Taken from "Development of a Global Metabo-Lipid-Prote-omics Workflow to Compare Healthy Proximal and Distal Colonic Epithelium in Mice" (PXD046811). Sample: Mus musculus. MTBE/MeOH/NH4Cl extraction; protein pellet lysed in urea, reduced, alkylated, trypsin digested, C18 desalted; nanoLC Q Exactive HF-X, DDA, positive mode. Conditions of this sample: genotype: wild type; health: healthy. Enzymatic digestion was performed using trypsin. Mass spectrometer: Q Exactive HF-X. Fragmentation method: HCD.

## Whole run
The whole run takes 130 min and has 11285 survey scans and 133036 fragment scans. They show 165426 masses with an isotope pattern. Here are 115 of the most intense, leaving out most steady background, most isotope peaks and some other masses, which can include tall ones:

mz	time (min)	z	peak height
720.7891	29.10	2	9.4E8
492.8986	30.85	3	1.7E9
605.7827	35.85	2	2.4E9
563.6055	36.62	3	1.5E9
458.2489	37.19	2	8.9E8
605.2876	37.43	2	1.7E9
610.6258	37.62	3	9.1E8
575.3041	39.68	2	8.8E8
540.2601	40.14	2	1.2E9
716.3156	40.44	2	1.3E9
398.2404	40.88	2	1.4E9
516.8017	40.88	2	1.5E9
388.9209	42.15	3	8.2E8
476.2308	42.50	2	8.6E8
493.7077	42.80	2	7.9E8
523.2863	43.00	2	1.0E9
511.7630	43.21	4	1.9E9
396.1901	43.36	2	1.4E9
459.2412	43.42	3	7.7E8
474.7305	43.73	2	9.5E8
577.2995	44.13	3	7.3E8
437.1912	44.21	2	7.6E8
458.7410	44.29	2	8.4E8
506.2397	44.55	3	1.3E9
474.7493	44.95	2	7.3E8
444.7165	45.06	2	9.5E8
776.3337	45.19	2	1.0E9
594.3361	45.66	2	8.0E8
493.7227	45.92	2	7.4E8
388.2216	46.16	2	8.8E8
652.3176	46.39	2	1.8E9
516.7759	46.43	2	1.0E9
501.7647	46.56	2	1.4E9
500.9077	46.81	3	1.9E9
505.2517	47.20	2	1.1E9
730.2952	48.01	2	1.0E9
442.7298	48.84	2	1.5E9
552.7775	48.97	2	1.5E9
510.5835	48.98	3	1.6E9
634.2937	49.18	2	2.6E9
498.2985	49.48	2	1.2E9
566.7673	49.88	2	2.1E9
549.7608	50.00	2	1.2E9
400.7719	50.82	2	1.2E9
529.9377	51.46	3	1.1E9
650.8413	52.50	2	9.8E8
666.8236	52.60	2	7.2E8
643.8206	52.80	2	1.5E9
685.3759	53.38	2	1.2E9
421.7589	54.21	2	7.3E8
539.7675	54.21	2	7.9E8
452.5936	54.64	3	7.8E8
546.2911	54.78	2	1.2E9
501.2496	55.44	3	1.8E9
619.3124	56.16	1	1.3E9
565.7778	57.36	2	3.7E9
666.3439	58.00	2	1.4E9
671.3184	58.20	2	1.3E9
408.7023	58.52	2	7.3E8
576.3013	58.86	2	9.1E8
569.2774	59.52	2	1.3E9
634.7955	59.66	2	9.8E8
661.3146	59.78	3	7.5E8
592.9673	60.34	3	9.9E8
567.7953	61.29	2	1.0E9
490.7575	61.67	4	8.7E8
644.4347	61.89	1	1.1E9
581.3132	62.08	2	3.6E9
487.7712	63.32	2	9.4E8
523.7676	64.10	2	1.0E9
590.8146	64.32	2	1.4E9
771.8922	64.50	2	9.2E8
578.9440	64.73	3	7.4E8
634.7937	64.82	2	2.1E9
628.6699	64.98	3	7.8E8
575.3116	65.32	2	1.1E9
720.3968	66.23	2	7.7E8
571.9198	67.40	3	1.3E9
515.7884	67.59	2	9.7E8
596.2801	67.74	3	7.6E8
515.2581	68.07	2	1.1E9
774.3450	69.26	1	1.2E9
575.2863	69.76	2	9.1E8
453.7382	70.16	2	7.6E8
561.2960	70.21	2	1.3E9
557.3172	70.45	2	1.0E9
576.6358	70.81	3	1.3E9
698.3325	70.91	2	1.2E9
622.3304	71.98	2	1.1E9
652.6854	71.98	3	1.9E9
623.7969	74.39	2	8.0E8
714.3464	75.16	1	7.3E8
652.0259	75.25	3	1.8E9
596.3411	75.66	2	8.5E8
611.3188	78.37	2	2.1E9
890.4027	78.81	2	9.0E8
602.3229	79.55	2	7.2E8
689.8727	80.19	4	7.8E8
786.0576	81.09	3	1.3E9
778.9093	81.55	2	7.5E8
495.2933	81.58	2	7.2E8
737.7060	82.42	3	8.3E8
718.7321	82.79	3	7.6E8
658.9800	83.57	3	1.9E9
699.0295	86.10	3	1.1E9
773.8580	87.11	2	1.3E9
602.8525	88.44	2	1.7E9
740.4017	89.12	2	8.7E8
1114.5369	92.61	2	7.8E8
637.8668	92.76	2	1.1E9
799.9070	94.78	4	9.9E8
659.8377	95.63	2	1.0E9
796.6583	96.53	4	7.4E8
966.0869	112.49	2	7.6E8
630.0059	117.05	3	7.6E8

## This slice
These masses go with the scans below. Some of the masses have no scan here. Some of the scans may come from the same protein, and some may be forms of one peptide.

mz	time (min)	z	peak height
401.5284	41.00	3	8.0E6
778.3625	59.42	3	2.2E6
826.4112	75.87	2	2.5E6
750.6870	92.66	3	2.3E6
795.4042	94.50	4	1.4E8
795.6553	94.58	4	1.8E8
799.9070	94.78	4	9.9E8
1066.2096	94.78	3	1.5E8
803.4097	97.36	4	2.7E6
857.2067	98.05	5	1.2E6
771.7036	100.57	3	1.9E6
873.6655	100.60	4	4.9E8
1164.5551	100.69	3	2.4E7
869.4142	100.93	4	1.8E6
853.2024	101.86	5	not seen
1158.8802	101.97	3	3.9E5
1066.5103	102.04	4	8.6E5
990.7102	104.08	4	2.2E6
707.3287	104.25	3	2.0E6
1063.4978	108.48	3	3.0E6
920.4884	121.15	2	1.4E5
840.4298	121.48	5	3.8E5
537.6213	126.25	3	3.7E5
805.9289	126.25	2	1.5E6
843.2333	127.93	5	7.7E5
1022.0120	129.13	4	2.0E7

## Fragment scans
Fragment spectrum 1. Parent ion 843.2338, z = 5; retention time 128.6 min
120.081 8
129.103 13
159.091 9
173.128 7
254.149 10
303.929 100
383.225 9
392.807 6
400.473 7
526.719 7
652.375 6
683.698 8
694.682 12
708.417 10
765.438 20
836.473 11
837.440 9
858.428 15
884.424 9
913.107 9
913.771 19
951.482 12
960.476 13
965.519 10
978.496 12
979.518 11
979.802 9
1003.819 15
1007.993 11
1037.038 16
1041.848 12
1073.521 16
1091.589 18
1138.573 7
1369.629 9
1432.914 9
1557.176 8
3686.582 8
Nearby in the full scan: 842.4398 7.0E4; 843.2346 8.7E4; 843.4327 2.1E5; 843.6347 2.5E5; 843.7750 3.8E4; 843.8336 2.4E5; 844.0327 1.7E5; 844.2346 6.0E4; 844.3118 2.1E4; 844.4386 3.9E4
Assigned peaks: 120.081 = immonium F | 159.091 = immonium W | 383.225 = y7 2+ | 708.417 = y6 | 765.438 = y7 | 836.473 = y8 | 858.428 = y15 2+ | 913.107 = y23 3+ | 965.519 = y9 | 978.496 = b9 | 979.802 = y25 3+ | 1007.993 = y17 2+ | 1073.521 = y18 2+ | 1091.589 = b10
Assignment: KYSVWIGGSILASLSTFQQMWISKQEYDEAGPSIVHR
Confidence: 0.90
Could also be: none
From: Actin, aortic smooth muscle (Acta2, P62737) (or a close relative)

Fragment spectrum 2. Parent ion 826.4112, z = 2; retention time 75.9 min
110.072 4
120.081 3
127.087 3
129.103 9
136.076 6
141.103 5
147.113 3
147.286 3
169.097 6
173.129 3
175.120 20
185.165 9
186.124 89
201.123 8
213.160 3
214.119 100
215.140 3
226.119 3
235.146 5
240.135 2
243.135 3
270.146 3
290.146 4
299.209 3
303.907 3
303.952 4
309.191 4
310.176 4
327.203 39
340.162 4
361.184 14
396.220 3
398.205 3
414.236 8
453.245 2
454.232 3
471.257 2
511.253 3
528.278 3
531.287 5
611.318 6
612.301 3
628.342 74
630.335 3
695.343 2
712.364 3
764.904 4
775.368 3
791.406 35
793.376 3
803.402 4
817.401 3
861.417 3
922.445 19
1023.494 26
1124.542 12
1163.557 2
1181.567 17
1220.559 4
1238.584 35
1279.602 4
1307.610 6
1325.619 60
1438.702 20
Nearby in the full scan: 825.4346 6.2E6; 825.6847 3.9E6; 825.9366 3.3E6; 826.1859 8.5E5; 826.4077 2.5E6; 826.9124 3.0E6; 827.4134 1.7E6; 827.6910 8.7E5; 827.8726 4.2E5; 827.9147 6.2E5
Assigned peaks: 136.076 = immonium Y | 173.129 = int. LS-CO | 175.120 = y1 | 185.165 = int. VL-CO | 186.124 = a2 | 201.123 = int. LS | 213.160 = int. VL | 214.119 = b2 | 290.146 = y2 | 299.209 = a3 | 309.191 = b3-H2O | 310.176 = b3-NH3 | 327.203 = b3 | 361.184 = y3 | 414.236 = b4 | 453.245 = b5-H2O | 454.232 = b5-NH3 | 471.257 = b5 | 511.253 = b6-NH3 | 528.278 = b6 | 531.287 = y5 | 611.318 = b7-H2O | 612.301 = b7-NH3 | 628.342 = y6 | 712.364 = b8-H2O | 791.406 = y7 | 817.401 = prec-H2O 2+ | 861.417 = b9 | 922.445 = y8 | 1023.494 = y9 | 1124.542 = y10 | 1163.557 = y11-H2O | 1181.567 = y11 | 1238.584 = y12 | 1307.610 = y13-H2O | 1325.619 = y13 | 1438.702 = y14
Assignment: NVLSGGTTMYPGIADR
Confidence: 0.99
Could also be: none
From: Actin, aortic smooth muscle (Acta2, P62737) (or a close relative)

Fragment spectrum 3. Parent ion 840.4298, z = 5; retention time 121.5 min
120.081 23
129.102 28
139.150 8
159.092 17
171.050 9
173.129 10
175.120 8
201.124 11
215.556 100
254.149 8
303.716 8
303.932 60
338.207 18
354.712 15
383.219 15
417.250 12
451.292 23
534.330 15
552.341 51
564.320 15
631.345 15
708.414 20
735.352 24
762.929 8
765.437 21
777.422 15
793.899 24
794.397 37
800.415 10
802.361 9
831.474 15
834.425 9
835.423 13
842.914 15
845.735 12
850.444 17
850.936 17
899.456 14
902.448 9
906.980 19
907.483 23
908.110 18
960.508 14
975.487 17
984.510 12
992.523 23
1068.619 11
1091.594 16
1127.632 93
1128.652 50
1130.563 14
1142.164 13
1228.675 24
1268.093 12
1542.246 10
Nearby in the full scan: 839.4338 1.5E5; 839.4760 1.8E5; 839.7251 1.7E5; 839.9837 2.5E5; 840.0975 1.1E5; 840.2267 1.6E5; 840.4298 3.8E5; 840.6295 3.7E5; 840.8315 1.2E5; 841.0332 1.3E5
Assigned peaks: 120.081 = immonium F | 159.092 = immonium W | 175.120 = y1 | 354.712 = y6 2+ | 383.219 = y7 2+ | 708.414 = y6 | 735.352 = y13 2+ | 765.437 = y7 | 777.422 = b6 | 842.914 = y15 2+ | 899.456 = y16 2+ | 908.110 = y23 3+ | 960.508 = b9-H2O | 1091.594 = b10
Assignment: KYSVWIGGSILASLSTFQQM[+15.9949]WISKPEYDEAGPSIVHR via the M+1 peak
Confidence: 0.85
Could also be: none
From: Actin, gamma-enteric smooth muscle (Actg2, P63268)

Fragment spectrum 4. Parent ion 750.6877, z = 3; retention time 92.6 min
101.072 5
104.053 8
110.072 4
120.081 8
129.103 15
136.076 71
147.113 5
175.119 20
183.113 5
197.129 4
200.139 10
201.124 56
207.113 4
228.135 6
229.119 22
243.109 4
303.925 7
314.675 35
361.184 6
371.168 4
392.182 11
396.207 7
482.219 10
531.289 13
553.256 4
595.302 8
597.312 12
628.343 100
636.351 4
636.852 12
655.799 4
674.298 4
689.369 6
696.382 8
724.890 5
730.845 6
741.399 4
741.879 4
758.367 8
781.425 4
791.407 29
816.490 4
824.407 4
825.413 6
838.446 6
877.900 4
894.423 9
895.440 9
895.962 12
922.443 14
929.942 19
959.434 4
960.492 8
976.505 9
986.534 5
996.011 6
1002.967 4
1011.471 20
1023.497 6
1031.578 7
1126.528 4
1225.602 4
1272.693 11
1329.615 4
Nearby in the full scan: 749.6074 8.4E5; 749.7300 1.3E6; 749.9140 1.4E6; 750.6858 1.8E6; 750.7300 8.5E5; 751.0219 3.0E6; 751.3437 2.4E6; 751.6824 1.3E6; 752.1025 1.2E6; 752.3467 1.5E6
Assigned peaks: no assignments
Assignment: unknown

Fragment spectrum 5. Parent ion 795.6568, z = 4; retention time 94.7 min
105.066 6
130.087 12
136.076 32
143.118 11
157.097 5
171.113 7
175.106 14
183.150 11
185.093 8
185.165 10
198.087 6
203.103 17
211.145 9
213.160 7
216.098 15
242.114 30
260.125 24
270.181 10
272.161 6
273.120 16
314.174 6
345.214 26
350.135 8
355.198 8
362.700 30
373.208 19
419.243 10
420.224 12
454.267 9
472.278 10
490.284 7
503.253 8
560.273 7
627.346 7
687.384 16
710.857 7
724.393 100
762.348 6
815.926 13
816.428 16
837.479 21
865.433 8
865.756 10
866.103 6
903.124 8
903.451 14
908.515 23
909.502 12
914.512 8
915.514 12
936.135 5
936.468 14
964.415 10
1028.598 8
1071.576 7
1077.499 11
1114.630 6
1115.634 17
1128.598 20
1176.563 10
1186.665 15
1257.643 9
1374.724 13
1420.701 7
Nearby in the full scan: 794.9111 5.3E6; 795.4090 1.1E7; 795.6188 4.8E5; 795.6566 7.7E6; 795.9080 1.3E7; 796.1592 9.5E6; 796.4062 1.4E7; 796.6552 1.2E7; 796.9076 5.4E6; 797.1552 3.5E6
Assigned peaks: 136.076 = immonium Y | 143.118 = int. GI-CO | 157.097 = int. GV | 171.113 = int. GI | 175.106 = a2 | 183.150 = int. PI-CO | 185.093 = b2-H2O | 185.165 = int. IV-CO | 203.103 = b2 | 211.145 = int. PI | 213.160 = int. IV | 242.114 = b3-H2O | 260.125 = b3 | 270.181 = int. GIV | 272.161 = int. TGI | 314.174 = y5 2+ | 345.214 = a4 | 350.135 = int. YEG | 355.198 = b4-H2O | 362.700 = y6 2+ | 373.208 = b4 | 419.243 = y3 | 454.267 = b5-H2O | 472.278 = b5 | 490.284 = y4 | 503.253 = int. PIYE | 560.273 = int. PIYEG | 627.346 = y5 | 710.857 = y12 2+ | 724.393 = y6 | 815.926 = y14 2+ | 816.428 = y14 2+ iso1 | 837.479 = y7 | 865.756 = y24 3+ | 903.451 = y25 3+ | 908.515 = y8 | 936.468 = y26 3+ | 1071.576 = y9 | 1128.598 = y10 | 1257.643 = y11 | 1420.701 = y12
Assignment: TTGIVLDSGDGVTHN[-17.0265]VPIYEGYALPHAIMR
Confidence: 0.60
Could also be: none
From: Actin, aortic smooth muscle (Acta2, P62737) (or a close relative), if the peptide is right

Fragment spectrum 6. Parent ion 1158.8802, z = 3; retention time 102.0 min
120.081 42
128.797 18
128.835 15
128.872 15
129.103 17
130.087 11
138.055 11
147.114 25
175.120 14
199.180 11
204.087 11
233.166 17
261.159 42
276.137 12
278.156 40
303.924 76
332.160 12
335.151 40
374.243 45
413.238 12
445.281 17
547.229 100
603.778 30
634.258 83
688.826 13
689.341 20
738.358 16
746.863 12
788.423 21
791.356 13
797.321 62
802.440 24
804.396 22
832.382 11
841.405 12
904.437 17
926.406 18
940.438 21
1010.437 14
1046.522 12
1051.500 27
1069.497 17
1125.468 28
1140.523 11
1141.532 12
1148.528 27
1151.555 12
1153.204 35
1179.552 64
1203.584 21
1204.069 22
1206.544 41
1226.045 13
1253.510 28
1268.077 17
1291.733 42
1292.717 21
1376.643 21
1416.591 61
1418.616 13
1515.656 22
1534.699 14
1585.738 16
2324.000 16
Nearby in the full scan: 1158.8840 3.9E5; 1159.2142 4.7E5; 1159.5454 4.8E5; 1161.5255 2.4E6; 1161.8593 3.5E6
Assigned peaks: 120.081 = immonium F | 129.103 = y1-H2O | 130.087 = y1-NH3 | 147.114 = y1 | 278.156 = y2 | 332.160 = int. PSF | 603.778 = y10 2+ | 688.826 = y12 2+ | 738.358 = y6 | 746.863 = b12-H2O 2+ | 791.356 = b6 | 832.382 = y15 2+ | 904.437 = b7 | 926.406 = y17 2+ | 940.438 = y8 | 1051.500 = b8 | 1069.497 = y9 | 1148.528 = y21 2+ | 1153.204 = prec-NH3 3+ | 1179.552 = b9 | 1203.584 = b21 2+ | 1204.069 = y22-NH3 2+ | 1206.544 = y10 | 1268.077 = b22 2+ | 1376.643 = y12 | 1534.699 = y14
Assignment: FRC[+57.0215]PETLFQPSFIGMESAGIHETTYN[-17.0265]SIMK
Confidence: 0.35
Could also be: none
From: Actin, aortic smooth muscle (Acta2, P62737) (or a close relative), if the peptide is right

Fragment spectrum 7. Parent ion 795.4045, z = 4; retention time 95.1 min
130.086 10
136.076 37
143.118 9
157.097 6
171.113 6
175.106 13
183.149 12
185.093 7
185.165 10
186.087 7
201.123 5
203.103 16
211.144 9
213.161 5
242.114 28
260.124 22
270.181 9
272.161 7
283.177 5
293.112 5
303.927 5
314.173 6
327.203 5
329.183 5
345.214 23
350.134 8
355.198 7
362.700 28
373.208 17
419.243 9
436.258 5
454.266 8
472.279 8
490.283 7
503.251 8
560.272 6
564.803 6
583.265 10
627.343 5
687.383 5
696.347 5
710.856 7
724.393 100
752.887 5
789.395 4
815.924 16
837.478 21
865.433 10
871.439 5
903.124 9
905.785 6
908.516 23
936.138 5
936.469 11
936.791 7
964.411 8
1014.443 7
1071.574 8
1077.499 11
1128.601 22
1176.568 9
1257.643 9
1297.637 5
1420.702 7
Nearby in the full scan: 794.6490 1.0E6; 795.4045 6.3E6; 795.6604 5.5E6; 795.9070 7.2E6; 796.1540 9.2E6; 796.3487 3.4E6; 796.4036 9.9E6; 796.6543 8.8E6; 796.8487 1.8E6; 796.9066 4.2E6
Assigned peaks: 136.076 = immonium Y | 143.118 = int. GI-CO | 157.097 = int. GV | 171.113 = int. GI | 175.106 = a2 | 183.149 = int. PI-CO | 185.093 = b2-H2O | 185.165 = int. IV-CO | 201.123 = int. VT | 203.103 = b2 | 211.144 = int. PI | 213.161 = int. IV | 242.114 = b3-H2O | 260.124 = b3 | 270.181 = int. GIV | 272.161 = int. TGI | 293.112 = int. YE | 314.173 = y5 2+ | 345.214 = a4 | 350.134 = int. YEG | 355.198 = b4-H2O | 362.700 = y6 2+ | 373.208 = b4 | 419.243 = y3 | 454.266 = b5-H2O | 472.279 = b5 | 490.283 = y4 | 503.251 = int. PIYE | 560.272 = int. PIYEG | 564.803 = y10 2+ | 627.343 = y5 | 710.856 = y12 2+ | 724.393 = y6 | 815.924 = y14 2+ | 837.478 = y7 | 871.439 = b18-NH3 2+ | 903.124 = y25 3+ | 908.516 = y8 | 936.138 = y26 3+ | 936.469 = y26 3+ iso1 | 1071.574 = y9 | 1128.601 = y10 | 1257.643 = y11 | 1297.637 = y24 2+ | 1420.702 = y12
Assignment: TTGIVLD[-18.0106]SGDGVTHNVPIYEGYALPHAIMR
Confidence: 0.20
Could also be: TTGIVLDSGD[-18.0106]GVTHNVPIYEGYALPHAIMR (0.20); TTGIVLDS[-18.0106]GDGVTHNVPIYEGYALPHAIMR (0.20); TTGIVLDSGDGVT[-18.0106]HNVPIYEGYALPHAIMR (0.20)
Localization is not certain.
From: Actin, aortic smooth muscle (Acta2, P62737) (or a close relative)

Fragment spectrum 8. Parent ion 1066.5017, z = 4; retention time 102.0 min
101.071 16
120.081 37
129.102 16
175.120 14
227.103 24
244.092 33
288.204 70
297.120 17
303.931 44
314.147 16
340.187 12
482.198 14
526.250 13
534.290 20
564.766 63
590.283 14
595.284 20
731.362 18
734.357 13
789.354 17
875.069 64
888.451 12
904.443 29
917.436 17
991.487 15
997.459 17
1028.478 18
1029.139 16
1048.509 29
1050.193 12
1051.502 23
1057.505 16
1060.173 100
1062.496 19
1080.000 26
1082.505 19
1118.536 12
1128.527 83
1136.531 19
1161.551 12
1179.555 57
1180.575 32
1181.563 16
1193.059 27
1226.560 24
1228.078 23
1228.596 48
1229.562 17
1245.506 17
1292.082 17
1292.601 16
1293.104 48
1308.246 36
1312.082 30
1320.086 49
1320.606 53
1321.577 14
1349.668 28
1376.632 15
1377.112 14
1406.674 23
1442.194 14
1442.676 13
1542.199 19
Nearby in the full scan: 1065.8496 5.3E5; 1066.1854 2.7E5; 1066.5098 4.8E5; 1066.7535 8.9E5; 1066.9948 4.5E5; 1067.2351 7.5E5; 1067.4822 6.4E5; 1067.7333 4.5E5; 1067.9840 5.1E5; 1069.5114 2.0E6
Assigned peaks: 101.071 = immonium Q | 120.081 = immonium F | 175.120 = y1 | 288.204 = y2 | 526.250 = b8 2+ | 590.283 = b9 2+ | 904.443 = b7 | 1048.509 = y8-H2O | 1051.502 = b8 | 1118.536 = y19 2+ | 1161.551 = b9-H2O | 1179.555 = b9 | 1226.560 = y21 2+ | 1292.082 = y22 2+ | 1312.082 = y23-NH3 2+ | 1320.606 = y23 2+ | 1377.112 = y24 2+
Assignment: FRC[+57.0215]PETLFQPSFIGMESAGIHETTYN[-17.0265]SIM[+15.9949]KC[+57.0215]DIDIR
Confidence: 0.30
Could also be: none
From: Actin, aortic smooth muscle (Acta2, P62737) (or a close relative), if the peptide is right

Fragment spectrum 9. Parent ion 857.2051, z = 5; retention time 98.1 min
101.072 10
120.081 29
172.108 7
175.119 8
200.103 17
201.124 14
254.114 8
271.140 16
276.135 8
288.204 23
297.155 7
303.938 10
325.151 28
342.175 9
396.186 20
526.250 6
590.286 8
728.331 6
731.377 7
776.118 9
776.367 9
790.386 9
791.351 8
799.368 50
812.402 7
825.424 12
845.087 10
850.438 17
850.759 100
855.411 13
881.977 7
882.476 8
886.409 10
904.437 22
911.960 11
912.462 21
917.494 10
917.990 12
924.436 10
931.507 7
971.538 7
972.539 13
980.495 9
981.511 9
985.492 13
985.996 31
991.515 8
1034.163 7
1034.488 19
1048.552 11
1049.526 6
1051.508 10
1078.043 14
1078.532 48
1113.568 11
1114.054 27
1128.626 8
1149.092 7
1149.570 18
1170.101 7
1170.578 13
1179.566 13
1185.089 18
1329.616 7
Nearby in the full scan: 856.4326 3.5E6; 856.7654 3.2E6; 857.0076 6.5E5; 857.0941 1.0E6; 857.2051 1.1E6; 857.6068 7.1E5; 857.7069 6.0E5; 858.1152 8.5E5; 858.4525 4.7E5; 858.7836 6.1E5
Assigned peaks: 101.072 = immonium Q | 120.081 = immonium F | 175.119 = y1 | 288.204 = y2 | 396.186 = b6 2+ | 526.250 = b8 2+ | 590.286 = b9 2+ | 791.351 = b6 | 812.402 = b13 2+ | 886.409 = y23 3+ | 904.437 = b7 | 1034.488 = b27 3+ | 1051.508 = b8 | 1179.566 = b9
Assignment: FRC[+57.0215]PETLFQPSFIGMESAGIHETTYNSIM[+15.9949]KC[+57.0215]DIDIR via the M+2 peak
Confidence: 0.30
Could also be: FRC[+57.0215]PETLFQPSFIGMESAGIHETTYN[+0.9840]SIM[+15.9949]KC[+57.0215]DIDIR via the M+1 peak (0.15); FRC[+57.0215]PETLFQPSFIGM[+15.9949]ESAGIHETTYNSIMKC[+57.0215]DIDIR via the M+2 peak (0.10)
From: Actin, aortic smooth muscle (Acta2, P62737) (or a close relative), if the peptide is right

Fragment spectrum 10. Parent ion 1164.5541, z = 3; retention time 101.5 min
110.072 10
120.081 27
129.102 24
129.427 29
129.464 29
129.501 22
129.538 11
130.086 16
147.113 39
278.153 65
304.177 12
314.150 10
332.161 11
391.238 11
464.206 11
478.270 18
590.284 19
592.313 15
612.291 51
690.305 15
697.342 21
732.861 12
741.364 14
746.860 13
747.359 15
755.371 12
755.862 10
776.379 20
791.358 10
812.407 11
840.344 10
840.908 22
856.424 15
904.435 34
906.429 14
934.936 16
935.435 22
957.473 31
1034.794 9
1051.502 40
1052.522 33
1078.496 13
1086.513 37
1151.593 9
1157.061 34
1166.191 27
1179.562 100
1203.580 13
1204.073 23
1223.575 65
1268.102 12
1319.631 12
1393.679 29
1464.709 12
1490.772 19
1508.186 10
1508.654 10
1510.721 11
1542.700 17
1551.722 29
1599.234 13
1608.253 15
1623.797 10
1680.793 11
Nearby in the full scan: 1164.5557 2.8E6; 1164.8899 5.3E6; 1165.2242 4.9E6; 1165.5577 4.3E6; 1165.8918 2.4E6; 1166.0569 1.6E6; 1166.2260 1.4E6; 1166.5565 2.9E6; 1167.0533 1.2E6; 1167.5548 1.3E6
Assigned peaks: 110.072 = immonium H | 120.081 = immonium F | 129.102 = y1-H2O | 130.086 = y1-NH3 | 147.113 = y1 | 278.153 = y2 | 304.177 = b2 | 314.150 = int. PSF-H2O | 332.161 = int. PSF | 391.238 = y3 | 464.206 = b3 | 478.270 = y4 | 590.284 = b9 2+ | 592.313 = y5 | 612.291 = y10 2+ | 690.305 = b5 | 697.342 = y12 2+ | 732.861 = y13 2+ | 746.860 = b12-H2O 2+ | 747.359 = b12-H2O 2+ iso1 | 755.371 = y6 | 755.862 = b12 2+ | 776.379 = y14 2+ | 791.358 = b6 | 812.407 = b13 2+ | 840.908 = b14 2+ | 856.424 = y7 | 904.435 = b7 | 906.429 = b15 2+ | 934.936 = y17 2+ | 935.435 = y17 2+ iso1 | 957.473 = y8 | 1051.502 = b8 | 1078.496 = b19 2+ | 1086.513 = y9 | 1157.061 = y21 2+ | 1179.562 = b9 | 1203.580 = b21 2+ | 1204.073 = b21 2+ iso1 | 1223.575 = y10 | 1268.102 = b22 2+ | 1319.631 = y11-NH3 | 1393.679 = y12 | 1464.709 = y13 | 1510.721 = b12 | 1542.700 = b27-NH3 2+ | 1599.234 = b28-NH3 2+ | 1623.797 = b13
Assignment: FRC[+57.0215]PETLFQPSFIGMESAGIHETTYNSIMK
Confidence: 0.99
Could also be: none
From: Actin, aortic smooth muscle (Acta2, P62737) (or a close relative)

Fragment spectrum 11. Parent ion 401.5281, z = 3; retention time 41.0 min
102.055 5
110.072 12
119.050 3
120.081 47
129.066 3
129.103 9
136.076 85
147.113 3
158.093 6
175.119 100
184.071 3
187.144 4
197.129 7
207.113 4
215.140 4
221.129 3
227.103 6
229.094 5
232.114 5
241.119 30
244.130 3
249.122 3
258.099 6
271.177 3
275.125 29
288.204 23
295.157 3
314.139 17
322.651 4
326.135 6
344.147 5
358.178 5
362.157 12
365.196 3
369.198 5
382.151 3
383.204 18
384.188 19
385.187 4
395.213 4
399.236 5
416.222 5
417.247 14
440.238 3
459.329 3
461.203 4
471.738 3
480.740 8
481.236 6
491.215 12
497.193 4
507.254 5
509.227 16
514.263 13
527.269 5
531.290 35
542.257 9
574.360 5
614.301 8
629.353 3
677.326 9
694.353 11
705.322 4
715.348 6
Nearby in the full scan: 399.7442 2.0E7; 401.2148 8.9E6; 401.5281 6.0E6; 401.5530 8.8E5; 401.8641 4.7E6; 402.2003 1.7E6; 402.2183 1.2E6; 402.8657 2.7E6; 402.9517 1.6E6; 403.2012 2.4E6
Assigned peaks: 102.055 = immonium E | 110.072 = immonium H | 120.081 = immonium F | 136.076 = immonium Y | 158.093 = y1-NH3 | 175.119 = y1 | 271.177 = y2-NH3 | 275.125 = b2 | 288.204 = y2 | 344.147 = b3-H2O | 362.157 = b3 | 399.236 = y3-H2O | 417.247 = y3 | 491.215 = b4-H2O | 509.227 = b4 | 514.263 = y4-NH3 | 531.290 = y4 | 677.326 = y5-NH3 | 694.353 = y5
Assignment: HHSFYNELR
Confidence: 0.99
Could also be: none
From: Actin, aortic smooth muscle (Acta2, P62737) (or a close relative)

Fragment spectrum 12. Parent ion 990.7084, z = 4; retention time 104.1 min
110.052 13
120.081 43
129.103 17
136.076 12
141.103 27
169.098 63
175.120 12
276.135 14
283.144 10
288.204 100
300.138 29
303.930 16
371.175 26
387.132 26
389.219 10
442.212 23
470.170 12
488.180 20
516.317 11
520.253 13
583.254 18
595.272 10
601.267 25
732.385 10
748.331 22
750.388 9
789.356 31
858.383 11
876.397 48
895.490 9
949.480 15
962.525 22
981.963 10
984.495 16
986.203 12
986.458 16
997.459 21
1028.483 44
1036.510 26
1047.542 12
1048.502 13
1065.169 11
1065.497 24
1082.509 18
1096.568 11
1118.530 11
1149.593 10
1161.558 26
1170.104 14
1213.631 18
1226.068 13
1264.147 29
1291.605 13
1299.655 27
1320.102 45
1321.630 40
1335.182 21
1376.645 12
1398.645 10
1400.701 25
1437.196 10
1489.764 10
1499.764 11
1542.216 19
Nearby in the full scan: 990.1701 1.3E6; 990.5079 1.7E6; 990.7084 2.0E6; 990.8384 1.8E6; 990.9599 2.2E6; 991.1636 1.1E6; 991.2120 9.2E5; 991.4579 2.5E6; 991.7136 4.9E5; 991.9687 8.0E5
Assigned peaks: 120.081 = immonium F | 136.076 = immonium Y | 175.120 = y1 | 288.204 = y2 | 387.132 = b3 | 389.219 = int. LFQ | 470.170 = b4-H2O | 488.180 = b4 | 516.317 = y4 | 583.254 = b5-H2O | 601.267 = b5 | 748.331 = b6 | 858.383 = b7-H2O | 876.397 = b7 | 986.203 = prec-H2O 4+ | 986.458 = prec-NH3 4+ | 1048.502 = y8-H2O | 1118.530 = y19 2+
Assignment: C[+57.0215]PETLFQPSFIGMESAGIHETTYN[-17.0265]SIM[+15.9949]KC[+57.0215]DIDIR
Confidence: 0.30
Could also be: none
From: Actin, aortic smooth muscle (Acta2, P62737) (or a close relative), if the peptide is right

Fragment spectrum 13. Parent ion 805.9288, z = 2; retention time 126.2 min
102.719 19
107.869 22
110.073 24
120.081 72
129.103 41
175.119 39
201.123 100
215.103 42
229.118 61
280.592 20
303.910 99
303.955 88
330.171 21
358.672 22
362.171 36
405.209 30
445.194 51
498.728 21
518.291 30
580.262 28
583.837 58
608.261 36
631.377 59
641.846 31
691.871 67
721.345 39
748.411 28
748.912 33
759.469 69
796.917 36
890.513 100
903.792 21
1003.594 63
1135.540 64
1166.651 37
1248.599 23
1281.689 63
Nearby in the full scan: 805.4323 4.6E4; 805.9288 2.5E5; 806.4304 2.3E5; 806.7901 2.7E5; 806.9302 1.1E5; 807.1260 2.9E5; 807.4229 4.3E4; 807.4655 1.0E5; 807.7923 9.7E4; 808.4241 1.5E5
Assigned peaks: 175.119 = y1 | 201.123 = a2 | 229.118 = b2 | 330.171 = b3 | 405.209 = y3 | 445.194 = b4 | 518.291 = y4 | 580.262 = a5 | 583.837 = y9 2+ | 608.261 = b5 | 631.377 = y5 | 691.871 = y11 2+ | 721.345 = b6 | 748.411 = y12 2+ | 748.912 = y12 2+ iso1 | 759.469 = y6 | 796.917 = prec-H2O 2+ | 890.513 = y7 | 1003.594 = y8 | 1166.651 = y9 | 1281.689 = y10
Assignment: DLTDYLMKILTER
Confidence: 0.99
Could also be: none
From: Actin, aortic smooth muscle (Acta2, P62737) (or a close relative)

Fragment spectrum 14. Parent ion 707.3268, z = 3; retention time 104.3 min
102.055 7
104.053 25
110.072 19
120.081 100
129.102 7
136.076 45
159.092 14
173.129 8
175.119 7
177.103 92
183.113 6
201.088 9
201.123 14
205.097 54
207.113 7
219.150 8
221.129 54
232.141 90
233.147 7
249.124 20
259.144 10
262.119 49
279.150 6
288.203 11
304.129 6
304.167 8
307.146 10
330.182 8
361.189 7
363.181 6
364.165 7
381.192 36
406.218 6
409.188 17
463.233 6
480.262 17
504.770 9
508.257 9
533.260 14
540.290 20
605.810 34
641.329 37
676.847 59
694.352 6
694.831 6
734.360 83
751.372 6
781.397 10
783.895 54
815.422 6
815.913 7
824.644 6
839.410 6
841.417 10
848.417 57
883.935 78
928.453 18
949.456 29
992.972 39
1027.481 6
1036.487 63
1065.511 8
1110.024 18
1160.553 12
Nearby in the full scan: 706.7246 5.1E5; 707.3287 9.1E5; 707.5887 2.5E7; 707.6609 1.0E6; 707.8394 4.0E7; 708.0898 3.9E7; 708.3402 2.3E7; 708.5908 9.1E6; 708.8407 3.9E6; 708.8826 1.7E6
Relative to scan 11, the neutral mass is about 917.40 Da heavier. The peaks in common include that scan's y1, y2 and y5.
Assigned peaks: 102.055 = immonium E | 104.053 = immonium M | 110.072 = immonium H | 120.081 = immonium F | 136.076 = immonium Y | 159.092 = immonium W | 175.119 = y1 | 288.203 = y2 | 533.260 = y8 2+ | 694.352 = y5 | 694.831 = y10 2+ | 751.372 = y11 2+ | 815.422 = y12 2+ | 841.417 = y6 | 928.453 = y7 | 1065.511 = y8
Assignment: DDMEKIWHHSFYNELR
Confidence: 0.95
Could also be: none
From: Actin, aortic smooth muscle (Acta2, P62737) (or a close relative)

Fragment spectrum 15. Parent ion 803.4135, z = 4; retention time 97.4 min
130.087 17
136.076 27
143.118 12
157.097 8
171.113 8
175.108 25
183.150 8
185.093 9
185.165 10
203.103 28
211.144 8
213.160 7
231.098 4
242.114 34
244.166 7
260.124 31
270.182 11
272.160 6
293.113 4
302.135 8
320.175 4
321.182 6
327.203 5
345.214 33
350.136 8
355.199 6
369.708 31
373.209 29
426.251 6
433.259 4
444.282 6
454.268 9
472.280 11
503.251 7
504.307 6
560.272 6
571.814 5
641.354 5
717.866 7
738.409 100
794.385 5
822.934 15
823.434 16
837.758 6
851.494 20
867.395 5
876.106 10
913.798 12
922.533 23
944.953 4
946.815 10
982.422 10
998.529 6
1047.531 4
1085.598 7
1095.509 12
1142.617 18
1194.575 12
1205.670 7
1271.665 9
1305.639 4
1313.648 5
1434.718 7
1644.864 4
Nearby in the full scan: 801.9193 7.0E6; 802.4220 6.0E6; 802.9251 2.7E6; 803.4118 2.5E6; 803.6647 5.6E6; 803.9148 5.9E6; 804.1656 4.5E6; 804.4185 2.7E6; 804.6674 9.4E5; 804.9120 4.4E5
Assigned peaks: 136.076 = immonium Y | 143.118 = int. GI-CO | 157.097 = int. GV | 171.113 = int. GI | 175.108 = a2 | 183.150 = int. PI-CO | 185.093 = b2-H2O | 185.165 = int. IV-CO | 203.103 = b2 | 211.144 = int. PI | 213.160 = int. IV | 242.114 = b3-H2O | 260.124 = b3 | 270.182 = int. GIV | 272.160 = int. TGI | 293.113 = int. YE | 320.175 = y2 | 321.182 = y5 2+ | 345.214 = a4 | 350.136 = int. YEG | 355.199 = b4-H2O | 369.708 = y6 2+ | 373.209 = b4 | 426.251 = y7 2+ | 433.259 = y3 | 444.282 = a5 | 454.268 = b5-H2O | 472.280 = b5 | 503.251 = int. PIYE | 560.272 = int. PIYEG | 571.814 = y10 2+ | 641.354 = y5 | 717.866 = y12 2+ | 738.409 = y6 | 822.934 = y14 2+ | 823.434 = y14 2+ iso1 | 837.758 = y23 3+ | 851.494 = y7 | 876.106 = y24 3+ | 913.798 = y25 3+ | 922.533 = y8 | 946.815 = y26 3+ | 1085.598 = y9 | 1142.617 = y10 | 1271.665 = y11 | 1313.648 = y24 2+ | 1434.718 = y12 | 1644.864 = y14
Assignment: TTGIVLDSGDGVTHNVPIYEGYALPHAIMR[+14.0157]
Confidence: 0.85
Could also be: none
From: Actin, aortic smooth muscle (Acta2, P62737) (or a close relative)

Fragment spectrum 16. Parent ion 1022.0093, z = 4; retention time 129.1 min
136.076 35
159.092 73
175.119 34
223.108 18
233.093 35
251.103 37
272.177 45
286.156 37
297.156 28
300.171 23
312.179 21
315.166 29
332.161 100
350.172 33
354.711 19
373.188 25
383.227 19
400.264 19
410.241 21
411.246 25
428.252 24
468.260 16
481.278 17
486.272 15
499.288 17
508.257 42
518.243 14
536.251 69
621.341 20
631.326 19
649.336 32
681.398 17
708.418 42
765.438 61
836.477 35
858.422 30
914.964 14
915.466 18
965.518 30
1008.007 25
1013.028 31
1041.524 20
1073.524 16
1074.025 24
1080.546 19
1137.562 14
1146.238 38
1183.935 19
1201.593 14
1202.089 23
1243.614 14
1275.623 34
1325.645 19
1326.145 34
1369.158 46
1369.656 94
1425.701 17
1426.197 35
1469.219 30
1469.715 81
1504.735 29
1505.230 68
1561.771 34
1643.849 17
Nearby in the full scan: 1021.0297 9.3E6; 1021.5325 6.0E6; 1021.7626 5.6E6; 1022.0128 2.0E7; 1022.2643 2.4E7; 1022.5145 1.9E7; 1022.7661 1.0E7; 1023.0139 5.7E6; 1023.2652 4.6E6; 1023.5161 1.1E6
Relative to scan 1, this peptide measures about 127.12 Da lighter. Shared peaks include scan 1's y6, y7, y7 2+, y8, y9, y15 2+, y17 2+ and y18 2+.
Assigned peaks: 136.076 = immonium Y | 159.092 = immonium W | 175.119 = y1 | 223.108 = a2 | 233.093 = b2-H2O | 251.103 = b2 | 272.177 = int. WI-CO | 286.156 = int. VW | 300.171 = int. WI | 312.179 = y2 | 315.166 = int. IGGS | 332.161 = b3-H2O | 350.172 = b3 | 354.711 = y6 2+ | 373.188 = int. SVW | 383.227 = y7 2+ | 411.246 = y3 | 486.272 = int. SVWI | 508.257 = a4 | 518.243 = b4-H2O | 536.251 = b4 | 621.341 = a5 | 631.326 = b5-H2O | 649.336 = b5 | 708.418 = y6 | 765.438 = y7 | 836.477 = y8 | 858.422 = y15 2+ | 914.964 = y16 2+ | 915.466 = y16 2+ iso1 | 965.518 = y9 | 1008.007 = y17 2+ | 1041.524 = y27 3+ | 1073.524 = y18 2+ | 1074.025 = y18 2+ iso1 | 1080.546 = y10 | 1137.562 = y19 2+ | 1146.238 = y31 3+ | 1183.935 = y32 3+ | 1202.089 = y20 2+ | 1243.614 = y11 | 1275.623 = y21 2+ | 1326.145 = y22 2+ | 1369.656 = y23 2+ | 1426.197 = y24 2+ | 1469.715 = y25 2+ | 1505.230 = y26 2+ | 1561.771 = y27 2+
Assignment: YSVWIGGSILASLSTFQ[+0.9840]QMWISKQEYDEAGPSIVHR
Confidence: 0.65
Could also be: YSVWIGGSILASLSTFQQMWISKQEYDEAGPSIVHR via the M+1 peak (0.15); YSVWIGGSILASLSTFQQ[+0.9840]MWISKQEYDEAGPSIVHR (0.10)
From: Actin, aortic smooth muscle (Acta2, P62737) (or a close relative)

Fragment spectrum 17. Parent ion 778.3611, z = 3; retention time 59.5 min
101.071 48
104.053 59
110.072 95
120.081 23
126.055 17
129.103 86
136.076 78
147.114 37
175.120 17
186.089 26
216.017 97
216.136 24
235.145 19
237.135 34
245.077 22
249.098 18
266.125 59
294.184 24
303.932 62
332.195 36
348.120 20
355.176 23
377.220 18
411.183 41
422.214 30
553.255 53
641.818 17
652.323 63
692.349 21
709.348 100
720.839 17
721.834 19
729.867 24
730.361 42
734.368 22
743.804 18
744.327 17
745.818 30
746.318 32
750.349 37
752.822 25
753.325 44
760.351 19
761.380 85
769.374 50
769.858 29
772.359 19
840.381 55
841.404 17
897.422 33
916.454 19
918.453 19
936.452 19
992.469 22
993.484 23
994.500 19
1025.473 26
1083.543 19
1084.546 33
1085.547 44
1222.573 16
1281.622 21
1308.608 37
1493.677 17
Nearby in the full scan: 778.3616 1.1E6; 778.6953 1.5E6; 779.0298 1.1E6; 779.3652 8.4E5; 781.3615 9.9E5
Assigned peaks: 101.071 = immonium Q | 104.053 = immonium M | 110.072 = immonium H | 129.103 = y1-H2O | 136.076 = immonium Y | 147.114 = y1 | 216.136 = y2 | 249.098 = b2-NH3 | 266.125 = b2 | 355.176 = b7 2+ | 422.214 = b4 | 553.255 = b5 | 652.323 = b6 | 709.348 = b7 | 772.359 = prec-H2O 3+ | 840.381 = b8 | 897.422 = b9 | 1025.473 = b10 | 1308.608 = y12 | 1493.677 = y14
Assignment: HQGVMVGMGQKDSYVGDEAQS[-18.0106]K
Confidence: 0.20
Could also be: HQGVMVGMGQKD[-18.0106]SYVGDEAQSK (0.05); HQGVMVGMGQKDSYVGD[-18.0106]EAQSK (0.05)
Localization is not certain.
From: Actin, aortic smooth muscle (Acta2, P62737) (or a close relative), if the peptide is right

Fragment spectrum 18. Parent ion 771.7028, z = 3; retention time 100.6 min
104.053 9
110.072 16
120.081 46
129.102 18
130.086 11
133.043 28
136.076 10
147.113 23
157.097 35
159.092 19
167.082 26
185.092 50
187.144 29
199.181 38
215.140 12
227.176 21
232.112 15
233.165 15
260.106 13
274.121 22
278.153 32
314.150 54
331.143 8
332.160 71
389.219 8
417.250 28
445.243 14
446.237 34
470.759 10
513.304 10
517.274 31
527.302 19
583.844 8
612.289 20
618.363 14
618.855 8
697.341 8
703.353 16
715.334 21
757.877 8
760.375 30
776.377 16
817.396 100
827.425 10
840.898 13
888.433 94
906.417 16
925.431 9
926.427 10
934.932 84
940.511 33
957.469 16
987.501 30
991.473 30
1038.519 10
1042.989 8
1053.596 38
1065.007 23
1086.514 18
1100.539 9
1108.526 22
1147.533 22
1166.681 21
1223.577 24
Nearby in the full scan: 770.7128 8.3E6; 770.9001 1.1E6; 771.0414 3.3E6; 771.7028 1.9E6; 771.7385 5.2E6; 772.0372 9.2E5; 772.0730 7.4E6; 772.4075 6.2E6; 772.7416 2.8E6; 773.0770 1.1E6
Compared with scan 10, this peptide measures about 1178.55 Da lighter. Shared peaks include that scan's y2, y8, y9, y10, y10 2+, y12 2+, y14 2+ and y17 2+. Shifted by that mass: scan 10's b12 to 332.160 (b3 here), b13 to 445.243 (b4 here).
Assigned peaks: 104.053 = immonium M | 110.072 = immonium H | 120.081 = immonium F | 129.102 = y1-H2O | 130.086 = y1-NH3 | 136.076 = immonium Y | 147.113 = y1 | 157.097 = a2 | 167.082 = b2-H2O | 185.092 = b2 | 278.153 = y2 | 314.150 = b3-H2O | 332.160 = b3 | 417.250 = a4 | 445.243 = b4 | 612.289 = y10 2+ | 697.341 = y12 2+ | 776.377 = y14 2+ | 840.898 = y15 2+ | 906.417 = y16 2+ | 934.932 = y17 2+ | 957.469 = y8 | 991.473 = y18 2+ | 1065.007 = y19 2+ | 1086.514 = y9 | 1108.526 = y20 2+ | 1223.577 = y10
Assignment: PSFIGMESAGIHETTYNSIMK
Confidence: 0.99
Could also be: none
From: Actin, aortic smooth muscle (Acta2, P62737) (or a close relative)

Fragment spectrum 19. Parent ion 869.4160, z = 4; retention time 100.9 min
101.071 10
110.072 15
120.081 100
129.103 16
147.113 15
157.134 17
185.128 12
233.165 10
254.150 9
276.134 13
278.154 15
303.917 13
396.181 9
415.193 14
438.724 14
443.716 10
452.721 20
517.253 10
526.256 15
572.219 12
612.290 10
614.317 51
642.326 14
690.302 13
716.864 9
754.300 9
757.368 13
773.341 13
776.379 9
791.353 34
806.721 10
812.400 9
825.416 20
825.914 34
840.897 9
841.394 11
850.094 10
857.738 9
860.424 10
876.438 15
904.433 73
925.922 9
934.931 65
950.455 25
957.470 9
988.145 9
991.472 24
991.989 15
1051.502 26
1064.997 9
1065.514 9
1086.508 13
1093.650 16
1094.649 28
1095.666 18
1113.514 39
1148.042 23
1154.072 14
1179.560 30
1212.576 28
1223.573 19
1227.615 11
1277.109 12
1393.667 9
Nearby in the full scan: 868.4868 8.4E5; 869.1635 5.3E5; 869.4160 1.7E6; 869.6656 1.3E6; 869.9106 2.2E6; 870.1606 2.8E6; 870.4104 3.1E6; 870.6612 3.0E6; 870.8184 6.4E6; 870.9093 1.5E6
Assigned peaks: 110.072 = immonium H | 120.081 = immonium F | 129.103 = y1-H2O | 147.113 = y1 | 278.154 = y2 | 396.181 = b6 2+ | 443.716 = b7-H2O 2+ | 452.721 = b7 2+ | 517.253 = b8-H2O 2+ | 526.256 = b8 2+ | 612.290 = y10 2+ | 690.302 = b5 | 773.341 = b6-H2O | 776.379 = y14 2+ | 791.353 = b6 | 840.897 = y15 2+ | 841.394 = y15 2+ iso1 | 857.738 = y23 3+ | 876.438 = a7 | 904.433 = b7 | 925.922 = y17-H2O 2+ | 934.931 = y17 2+ | 957.470 = y8 | 991.472 = y18 2+ | 1051.502 = b8 | 1064.997 = y19 2+ | 1086.508 = y9 | 1148.042 = y21-H2O 2+ | 1212.576 = y22 2+ | 1223.573 = y10 | 1393.667 = y12
Assignment: FRC[+57.0215]PETLFQ[-17.0265]PSFIGMESAGIHETTYNSIMK
Confidence: 0.35
Could also be: none
From: Actin, aortic smooth muscle (Acta2, P62737) (or a close relative), if the peptide is right

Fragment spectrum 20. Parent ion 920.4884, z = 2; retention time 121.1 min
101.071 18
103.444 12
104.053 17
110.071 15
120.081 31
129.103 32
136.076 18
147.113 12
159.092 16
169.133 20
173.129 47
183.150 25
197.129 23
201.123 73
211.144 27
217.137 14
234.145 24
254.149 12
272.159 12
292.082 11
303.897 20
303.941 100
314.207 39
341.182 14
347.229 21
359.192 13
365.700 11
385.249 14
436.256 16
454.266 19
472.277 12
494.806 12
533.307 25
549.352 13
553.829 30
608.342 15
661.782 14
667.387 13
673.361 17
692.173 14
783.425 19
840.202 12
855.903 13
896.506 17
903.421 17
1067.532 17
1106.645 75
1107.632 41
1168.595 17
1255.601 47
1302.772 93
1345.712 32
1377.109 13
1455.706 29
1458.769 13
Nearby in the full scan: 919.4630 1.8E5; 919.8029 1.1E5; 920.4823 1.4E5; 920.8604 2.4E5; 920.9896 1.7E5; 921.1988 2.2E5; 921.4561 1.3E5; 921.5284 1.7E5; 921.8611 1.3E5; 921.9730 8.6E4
Assigned peaks: 101.071 = immonium Q | 104.053 = immonium M | 120.081 = immonium F | 129.103 = y1-H2O | 147.113 = y1 | 159.092 = immonium W | 173.129 = a2 | 201.123 = b2 | 234.145 = y2 | 254.149 = int. LAS-H2O | 272.159 = int. LAS | 314.207 = b3 | 347.229 = y3 | 359.192 = int. ASLS | 385.249 = b4 | 454.266 = b5-H2O | 472.277 = b5 | 533.307 = y4 | 1067.532 = y8 | 1168.595 = y9 | 1255.601 = y10
Assignment: SILASLSTFQQMWISK
Confidence: 0.99
Could also be: none
From: Actin, aortic smooth muscle (Acta2, P62737) (or a close relative)

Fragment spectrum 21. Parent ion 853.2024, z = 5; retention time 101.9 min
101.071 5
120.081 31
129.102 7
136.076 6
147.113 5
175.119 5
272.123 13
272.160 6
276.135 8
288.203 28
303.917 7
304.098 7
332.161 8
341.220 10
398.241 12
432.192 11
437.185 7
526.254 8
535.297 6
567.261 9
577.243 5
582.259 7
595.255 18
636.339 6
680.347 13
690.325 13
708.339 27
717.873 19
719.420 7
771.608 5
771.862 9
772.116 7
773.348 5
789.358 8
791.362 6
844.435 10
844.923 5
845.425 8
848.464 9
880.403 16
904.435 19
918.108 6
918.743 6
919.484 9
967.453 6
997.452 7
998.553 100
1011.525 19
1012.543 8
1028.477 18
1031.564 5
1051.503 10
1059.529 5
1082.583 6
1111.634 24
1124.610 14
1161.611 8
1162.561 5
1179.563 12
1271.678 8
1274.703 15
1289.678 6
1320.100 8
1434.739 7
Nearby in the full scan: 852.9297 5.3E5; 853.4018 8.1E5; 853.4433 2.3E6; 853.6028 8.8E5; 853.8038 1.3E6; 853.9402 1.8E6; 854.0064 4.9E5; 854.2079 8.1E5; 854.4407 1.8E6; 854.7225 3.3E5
Assigned peaks: no assignments
Assignment: unassigned

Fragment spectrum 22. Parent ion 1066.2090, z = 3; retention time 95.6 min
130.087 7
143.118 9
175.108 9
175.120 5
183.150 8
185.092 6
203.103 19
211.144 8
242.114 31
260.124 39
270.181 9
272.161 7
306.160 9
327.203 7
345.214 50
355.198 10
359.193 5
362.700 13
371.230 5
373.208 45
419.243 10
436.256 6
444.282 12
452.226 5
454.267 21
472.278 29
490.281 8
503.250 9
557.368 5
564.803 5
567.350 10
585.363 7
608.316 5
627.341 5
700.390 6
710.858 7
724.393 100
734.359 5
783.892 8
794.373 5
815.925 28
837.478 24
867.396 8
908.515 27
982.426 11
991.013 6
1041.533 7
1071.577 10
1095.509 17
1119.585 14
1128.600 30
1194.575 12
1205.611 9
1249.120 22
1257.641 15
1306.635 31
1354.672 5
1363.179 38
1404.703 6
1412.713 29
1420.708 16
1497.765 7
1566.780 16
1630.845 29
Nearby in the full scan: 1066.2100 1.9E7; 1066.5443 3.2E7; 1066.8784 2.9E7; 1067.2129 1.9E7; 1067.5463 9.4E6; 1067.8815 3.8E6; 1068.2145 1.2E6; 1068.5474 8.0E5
Compared with scan 15, the neutral mass is about 14.02 Da lighter. The peaks in common include that scan's b2, b3, b4 and b5. Moved by the same mass, divided by the ion's charge: scan 15's y2 to 306.160, y3 to 419.243, y5 to 627.341, y6 to 724.393, y6 2+ to 362.700.
Assigned peaks: 175.108 = a2 | 175.120 = y1 | 183.150 = int. PI-CO | 185.092 = b2-H2O | 203.103 = b2 | 211.144 = int. PI | 242.114 = b3-H2O | 260.124 = b3 | 270.181 = int. GIV | 272.161 = int. TGI | 306.160 = y2 | 345.214 = a4 | 355.198 = b4-H2O | 362.700 = y6 2+ | 371.230 = int. TGIV | 373.208 = b4 | 419.243 = y3 | 444.282 = a5 | 452.226 = int. VTHN | 454.267 = b5-H2O | 472.278 = b5 | 490.281 = y4 | 503.250 = int. PIYE | 557.368 = a6 | 564.803 = y10 2+ | 567.350 = b6-H2O | 585.363 = b6 | 627.341 = y5 | 700.390 = b7 | 710.858 = y12 2+ | 724.393 = y6 | 734.359 = b15 2+ | 783.892 = b16 2+ | 815.925 = y14 2+ | 837.478 = y7 | 908.515 = y8 | 991.013 = y17 2+ | 1041.533 = y18 2+ | 1071.577 = y9 | 1119.585 = y20 2+ | 1128.600 = y10 | 1205.611 = y22 2+ | 1249.120 = y23 2+ | 1257.641 = y11 | 1306.635 = y24 2+ | 1354.672 = y25-NH3 2+ | 1363.179 = y25 2+ | 1412.713 = y26 2+ | 1420.708 = y12 | 1497.765 = y28 2+ | 1566.780 = b16 | 1630.845 = y14
Assignment: TTGIVLDSGDGVTHNVPIYEGYALPHAIMR
Confidence: 0.99
Could also be: none
From: Actin, aortic smooth muscle (Acta2, P62737) (or a close relative)

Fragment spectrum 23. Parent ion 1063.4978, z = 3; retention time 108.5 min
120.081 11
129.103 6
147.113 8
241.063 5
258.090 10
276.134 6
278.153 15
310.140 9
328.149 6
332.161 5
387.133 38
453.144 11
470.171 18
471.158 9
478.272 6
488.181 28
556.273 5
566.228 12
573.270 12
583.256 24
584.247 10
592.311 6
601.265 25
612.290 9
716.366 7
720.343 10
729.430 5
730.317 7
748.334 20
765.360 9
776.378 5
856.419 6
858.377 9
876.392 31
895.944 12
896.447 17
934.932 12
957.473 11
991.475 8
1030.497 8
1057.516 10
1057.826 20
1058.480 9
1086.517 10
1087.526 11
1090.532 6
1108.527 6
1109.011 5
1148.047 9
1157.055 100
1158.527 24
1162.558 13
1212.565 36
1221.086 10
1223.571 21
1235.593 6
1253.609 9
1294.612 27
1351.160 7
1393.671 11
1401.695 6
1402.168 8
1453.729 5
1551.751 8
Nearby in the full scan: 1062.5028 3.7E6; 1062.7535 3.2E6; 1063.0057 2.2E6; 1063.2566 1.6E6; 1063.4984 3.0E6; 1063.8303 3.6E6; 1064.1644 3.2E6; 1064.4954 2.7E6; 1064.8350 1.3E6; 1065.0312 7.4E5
Compared with scan 10, the neutral mass is about 303.17 Da lighter. The peaks in common include that scan's y8, y9, y10, y10 2+, y12, y14 2+, y17 2+ and y21 2+. Moved by the same mass: that scan's b5 to 387.133 (b3 here), b6 to 488.181 (b4 here), b7 to 601.265 (b5 here), b8 to 748.334 (b6 here), b9 to 876.392 (b7 here).
Assigned peaks: 120.081 = immonium F | 129.103 = y1-H2O | 147.113 = y1 | 258.090 = b2 | 276.134 = int. FQ | 278.153 = y2 | 310.140 = int. PET-H2O | 328.149 = int. PET | 332.161 = int. PSF | 387.133 = b3 | 470.171 = b4-H2O | 478.272 = y4 | 488.181 = b4 | 573.270 = a5 | 583.256 = b5-H2O | 592.311 = y5 | 601.265 = b5 | 612.290 = y10 2+ | 716.366 = int. PETLFQ | 720.343 = a6 | 730.317 = b6-H2O | 748.334 = b6 | 776.378 = y14 2+ | 856.419 = y7 | 858.377 = b7-H2O | 876.392 = b7 | 934.932 = y17 2+ | 957.473 = y8 | 991.475 = y18 2+ | 1057.826 = prec-NH3 3+ | 1086.517 = y9 | 1087.526 = y9 iso1 | 1108.527 = y20 2+ | 1148.047 = y21-H2O 2+ | 1157.055 = y21 2+ | 1158.527 = b21-NH3 2+ | 1212.565 = y22-NH3 2+ | 1221.086 = y22 2+ | 1223.571 = y10 | 1294.612 = y23 2+ | 1351.160 = y24 2+ | 1393.671 = y12 | 1551.751 = y14
Assignment: C[+57.0215]PETLFQPSFIGMESAGIHETTYNSIMK
Confidence: 0.99
Could also be: none
From: Actin, aortic smooth muscle (Acta2, P62737) (or a close relative)

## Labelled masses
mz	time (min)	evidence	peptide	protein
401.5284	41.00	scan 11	HHSFYNELR	Acta2 (or a close relative)
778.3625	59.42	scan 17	HQGVMVGMGQKDSYVGDEAQS[-18.0106]K (only a guess)	Acta2 (or a close relative), if the peptide is right
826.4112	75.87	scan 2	NVLSGGTTMYPGIADR	Acta2 (or a close relative)
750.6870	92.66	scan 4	no label	-
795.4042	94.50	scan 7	TTGIVLD[-18.0106]SGDGVTHNVPIYEGYALPHAIMR (site uncertain)	Acta2 (or a close relative)
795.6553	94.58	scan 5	TTGIVLDSGDGVTHN[-17.0265]VPIYEGYALPHAIMR (uncertain)	Acta2 (or a close relative), if the peptide is right
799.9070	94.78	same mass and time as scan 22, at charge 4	TTGIVLDSGDGVTHNVPIYEGYALPHAIMR	Acta2 (or a close relative)
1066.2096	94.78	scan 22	TTGIVLDSGDGVTHNVPIYEGYALPHAIMR	Acta2 (or a close relative)
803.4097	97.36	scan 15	TTGIVLDSGDGVTHNVPIYEGYALPHAIMR[+14.0157]	Acta2 (or a close relative)
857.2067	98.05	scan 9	FRC[+57.0215]PETLFQPSFIGMESAGIHETTYNSIM[+15.9949]KC[+57.0215]DIDIR via the M+2 peak (only a guess)	Acta2 (or a close relative), if the peptide is right
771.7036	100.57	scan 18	PSFIGMESAGIHETTYNSIMK	Acta2 (or a close relative)
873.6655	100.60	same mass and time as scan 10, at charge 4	FRC[+57.0215]PETLFQPSFIGMESAGIHETTYNSIMK	Acta2 (or a close relative)
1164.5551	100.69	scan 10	FRC[+57.0215]PETLFQPSFIGMESAGIHETTYNSIMK	Acta2 (or a close relative)
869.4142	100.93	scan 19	FRC[+57.0215]PETLFQ[-17.0265]PSFIGMESAGIHETTYNSIMK (only a guess)	Acta2 (or a close relative), if the peptide is right
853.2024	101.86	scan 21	no label	-
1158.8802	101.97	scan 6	FRC[+57.0215]PETLFQPSFIGMESAGIHETTYN[-17.0265]SIMK (only a guess)	Acta2 (or a close relative), if the peptide is right
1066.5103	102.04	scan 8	FRC[+57.0215]PETLFQPSFIGMESAGIHETTYN[-17.0265]SIM[+15.9949]KC[+57.0215]DIDIR (only a guess)	Acta2 (or a close relative), if the peptide is right
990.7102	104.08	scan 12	C[+57.0215]PETLFQPSFIGMESAGIHETTYN[-17.0265]SIM[+15.9949]KC[+57.0215]DIDIR (only a guess)	Acta2 (or a close relative), if the peptide is right
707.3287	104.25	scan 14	DDMEKIWHHSFYNELR	Acta2 (or a close relative)
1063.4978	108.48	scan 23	C[+57.0215]PETLFQPSFIGMESAGIHETTYNSIMK	Acta2 (or a close relative)
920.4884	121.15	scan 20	SILASLSTFQQMWISK	Acta2 (or a close relative)
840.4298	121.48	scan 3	KYSVWIGGSILASLSTFQQM[+15.9949]WISKPEYDEAGPSIVHR via the M+1 peak	Actg2
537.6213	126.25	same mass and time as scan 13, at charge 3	DLTDYLMKILTER	Acta2 (or a close relative)
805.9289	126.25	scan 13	DLTDYLMKILTER	Acta2 (or a close relative)
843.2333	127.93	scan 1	KYSVWIGGSILASLSTFQQMWISKQEYDEAGPSIVHR	Acta2 (or a close relative)
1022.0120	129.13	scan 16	YSVWIGGSILASLSTFQ[+0.9840]QMWISKQEYDEAGPSIVHR (modification uncertain)	Acta2 (or a close relative)

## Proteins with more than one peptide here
- Scans 1, 2, 7, 10, 11, 13, 14, 15, 16, 18, 20, 22 and 23: 11 peptides of Actin, aortic smooth muscle (Acta2, P62737). These scans cover residues 82-97, 150-179, 186-198, 257-286, 299-314 and 338-374 of its 377 residues. Each could also come from a close relative. Scans 5, 6, 8, 9, 12, 17 and 19 may belong here too.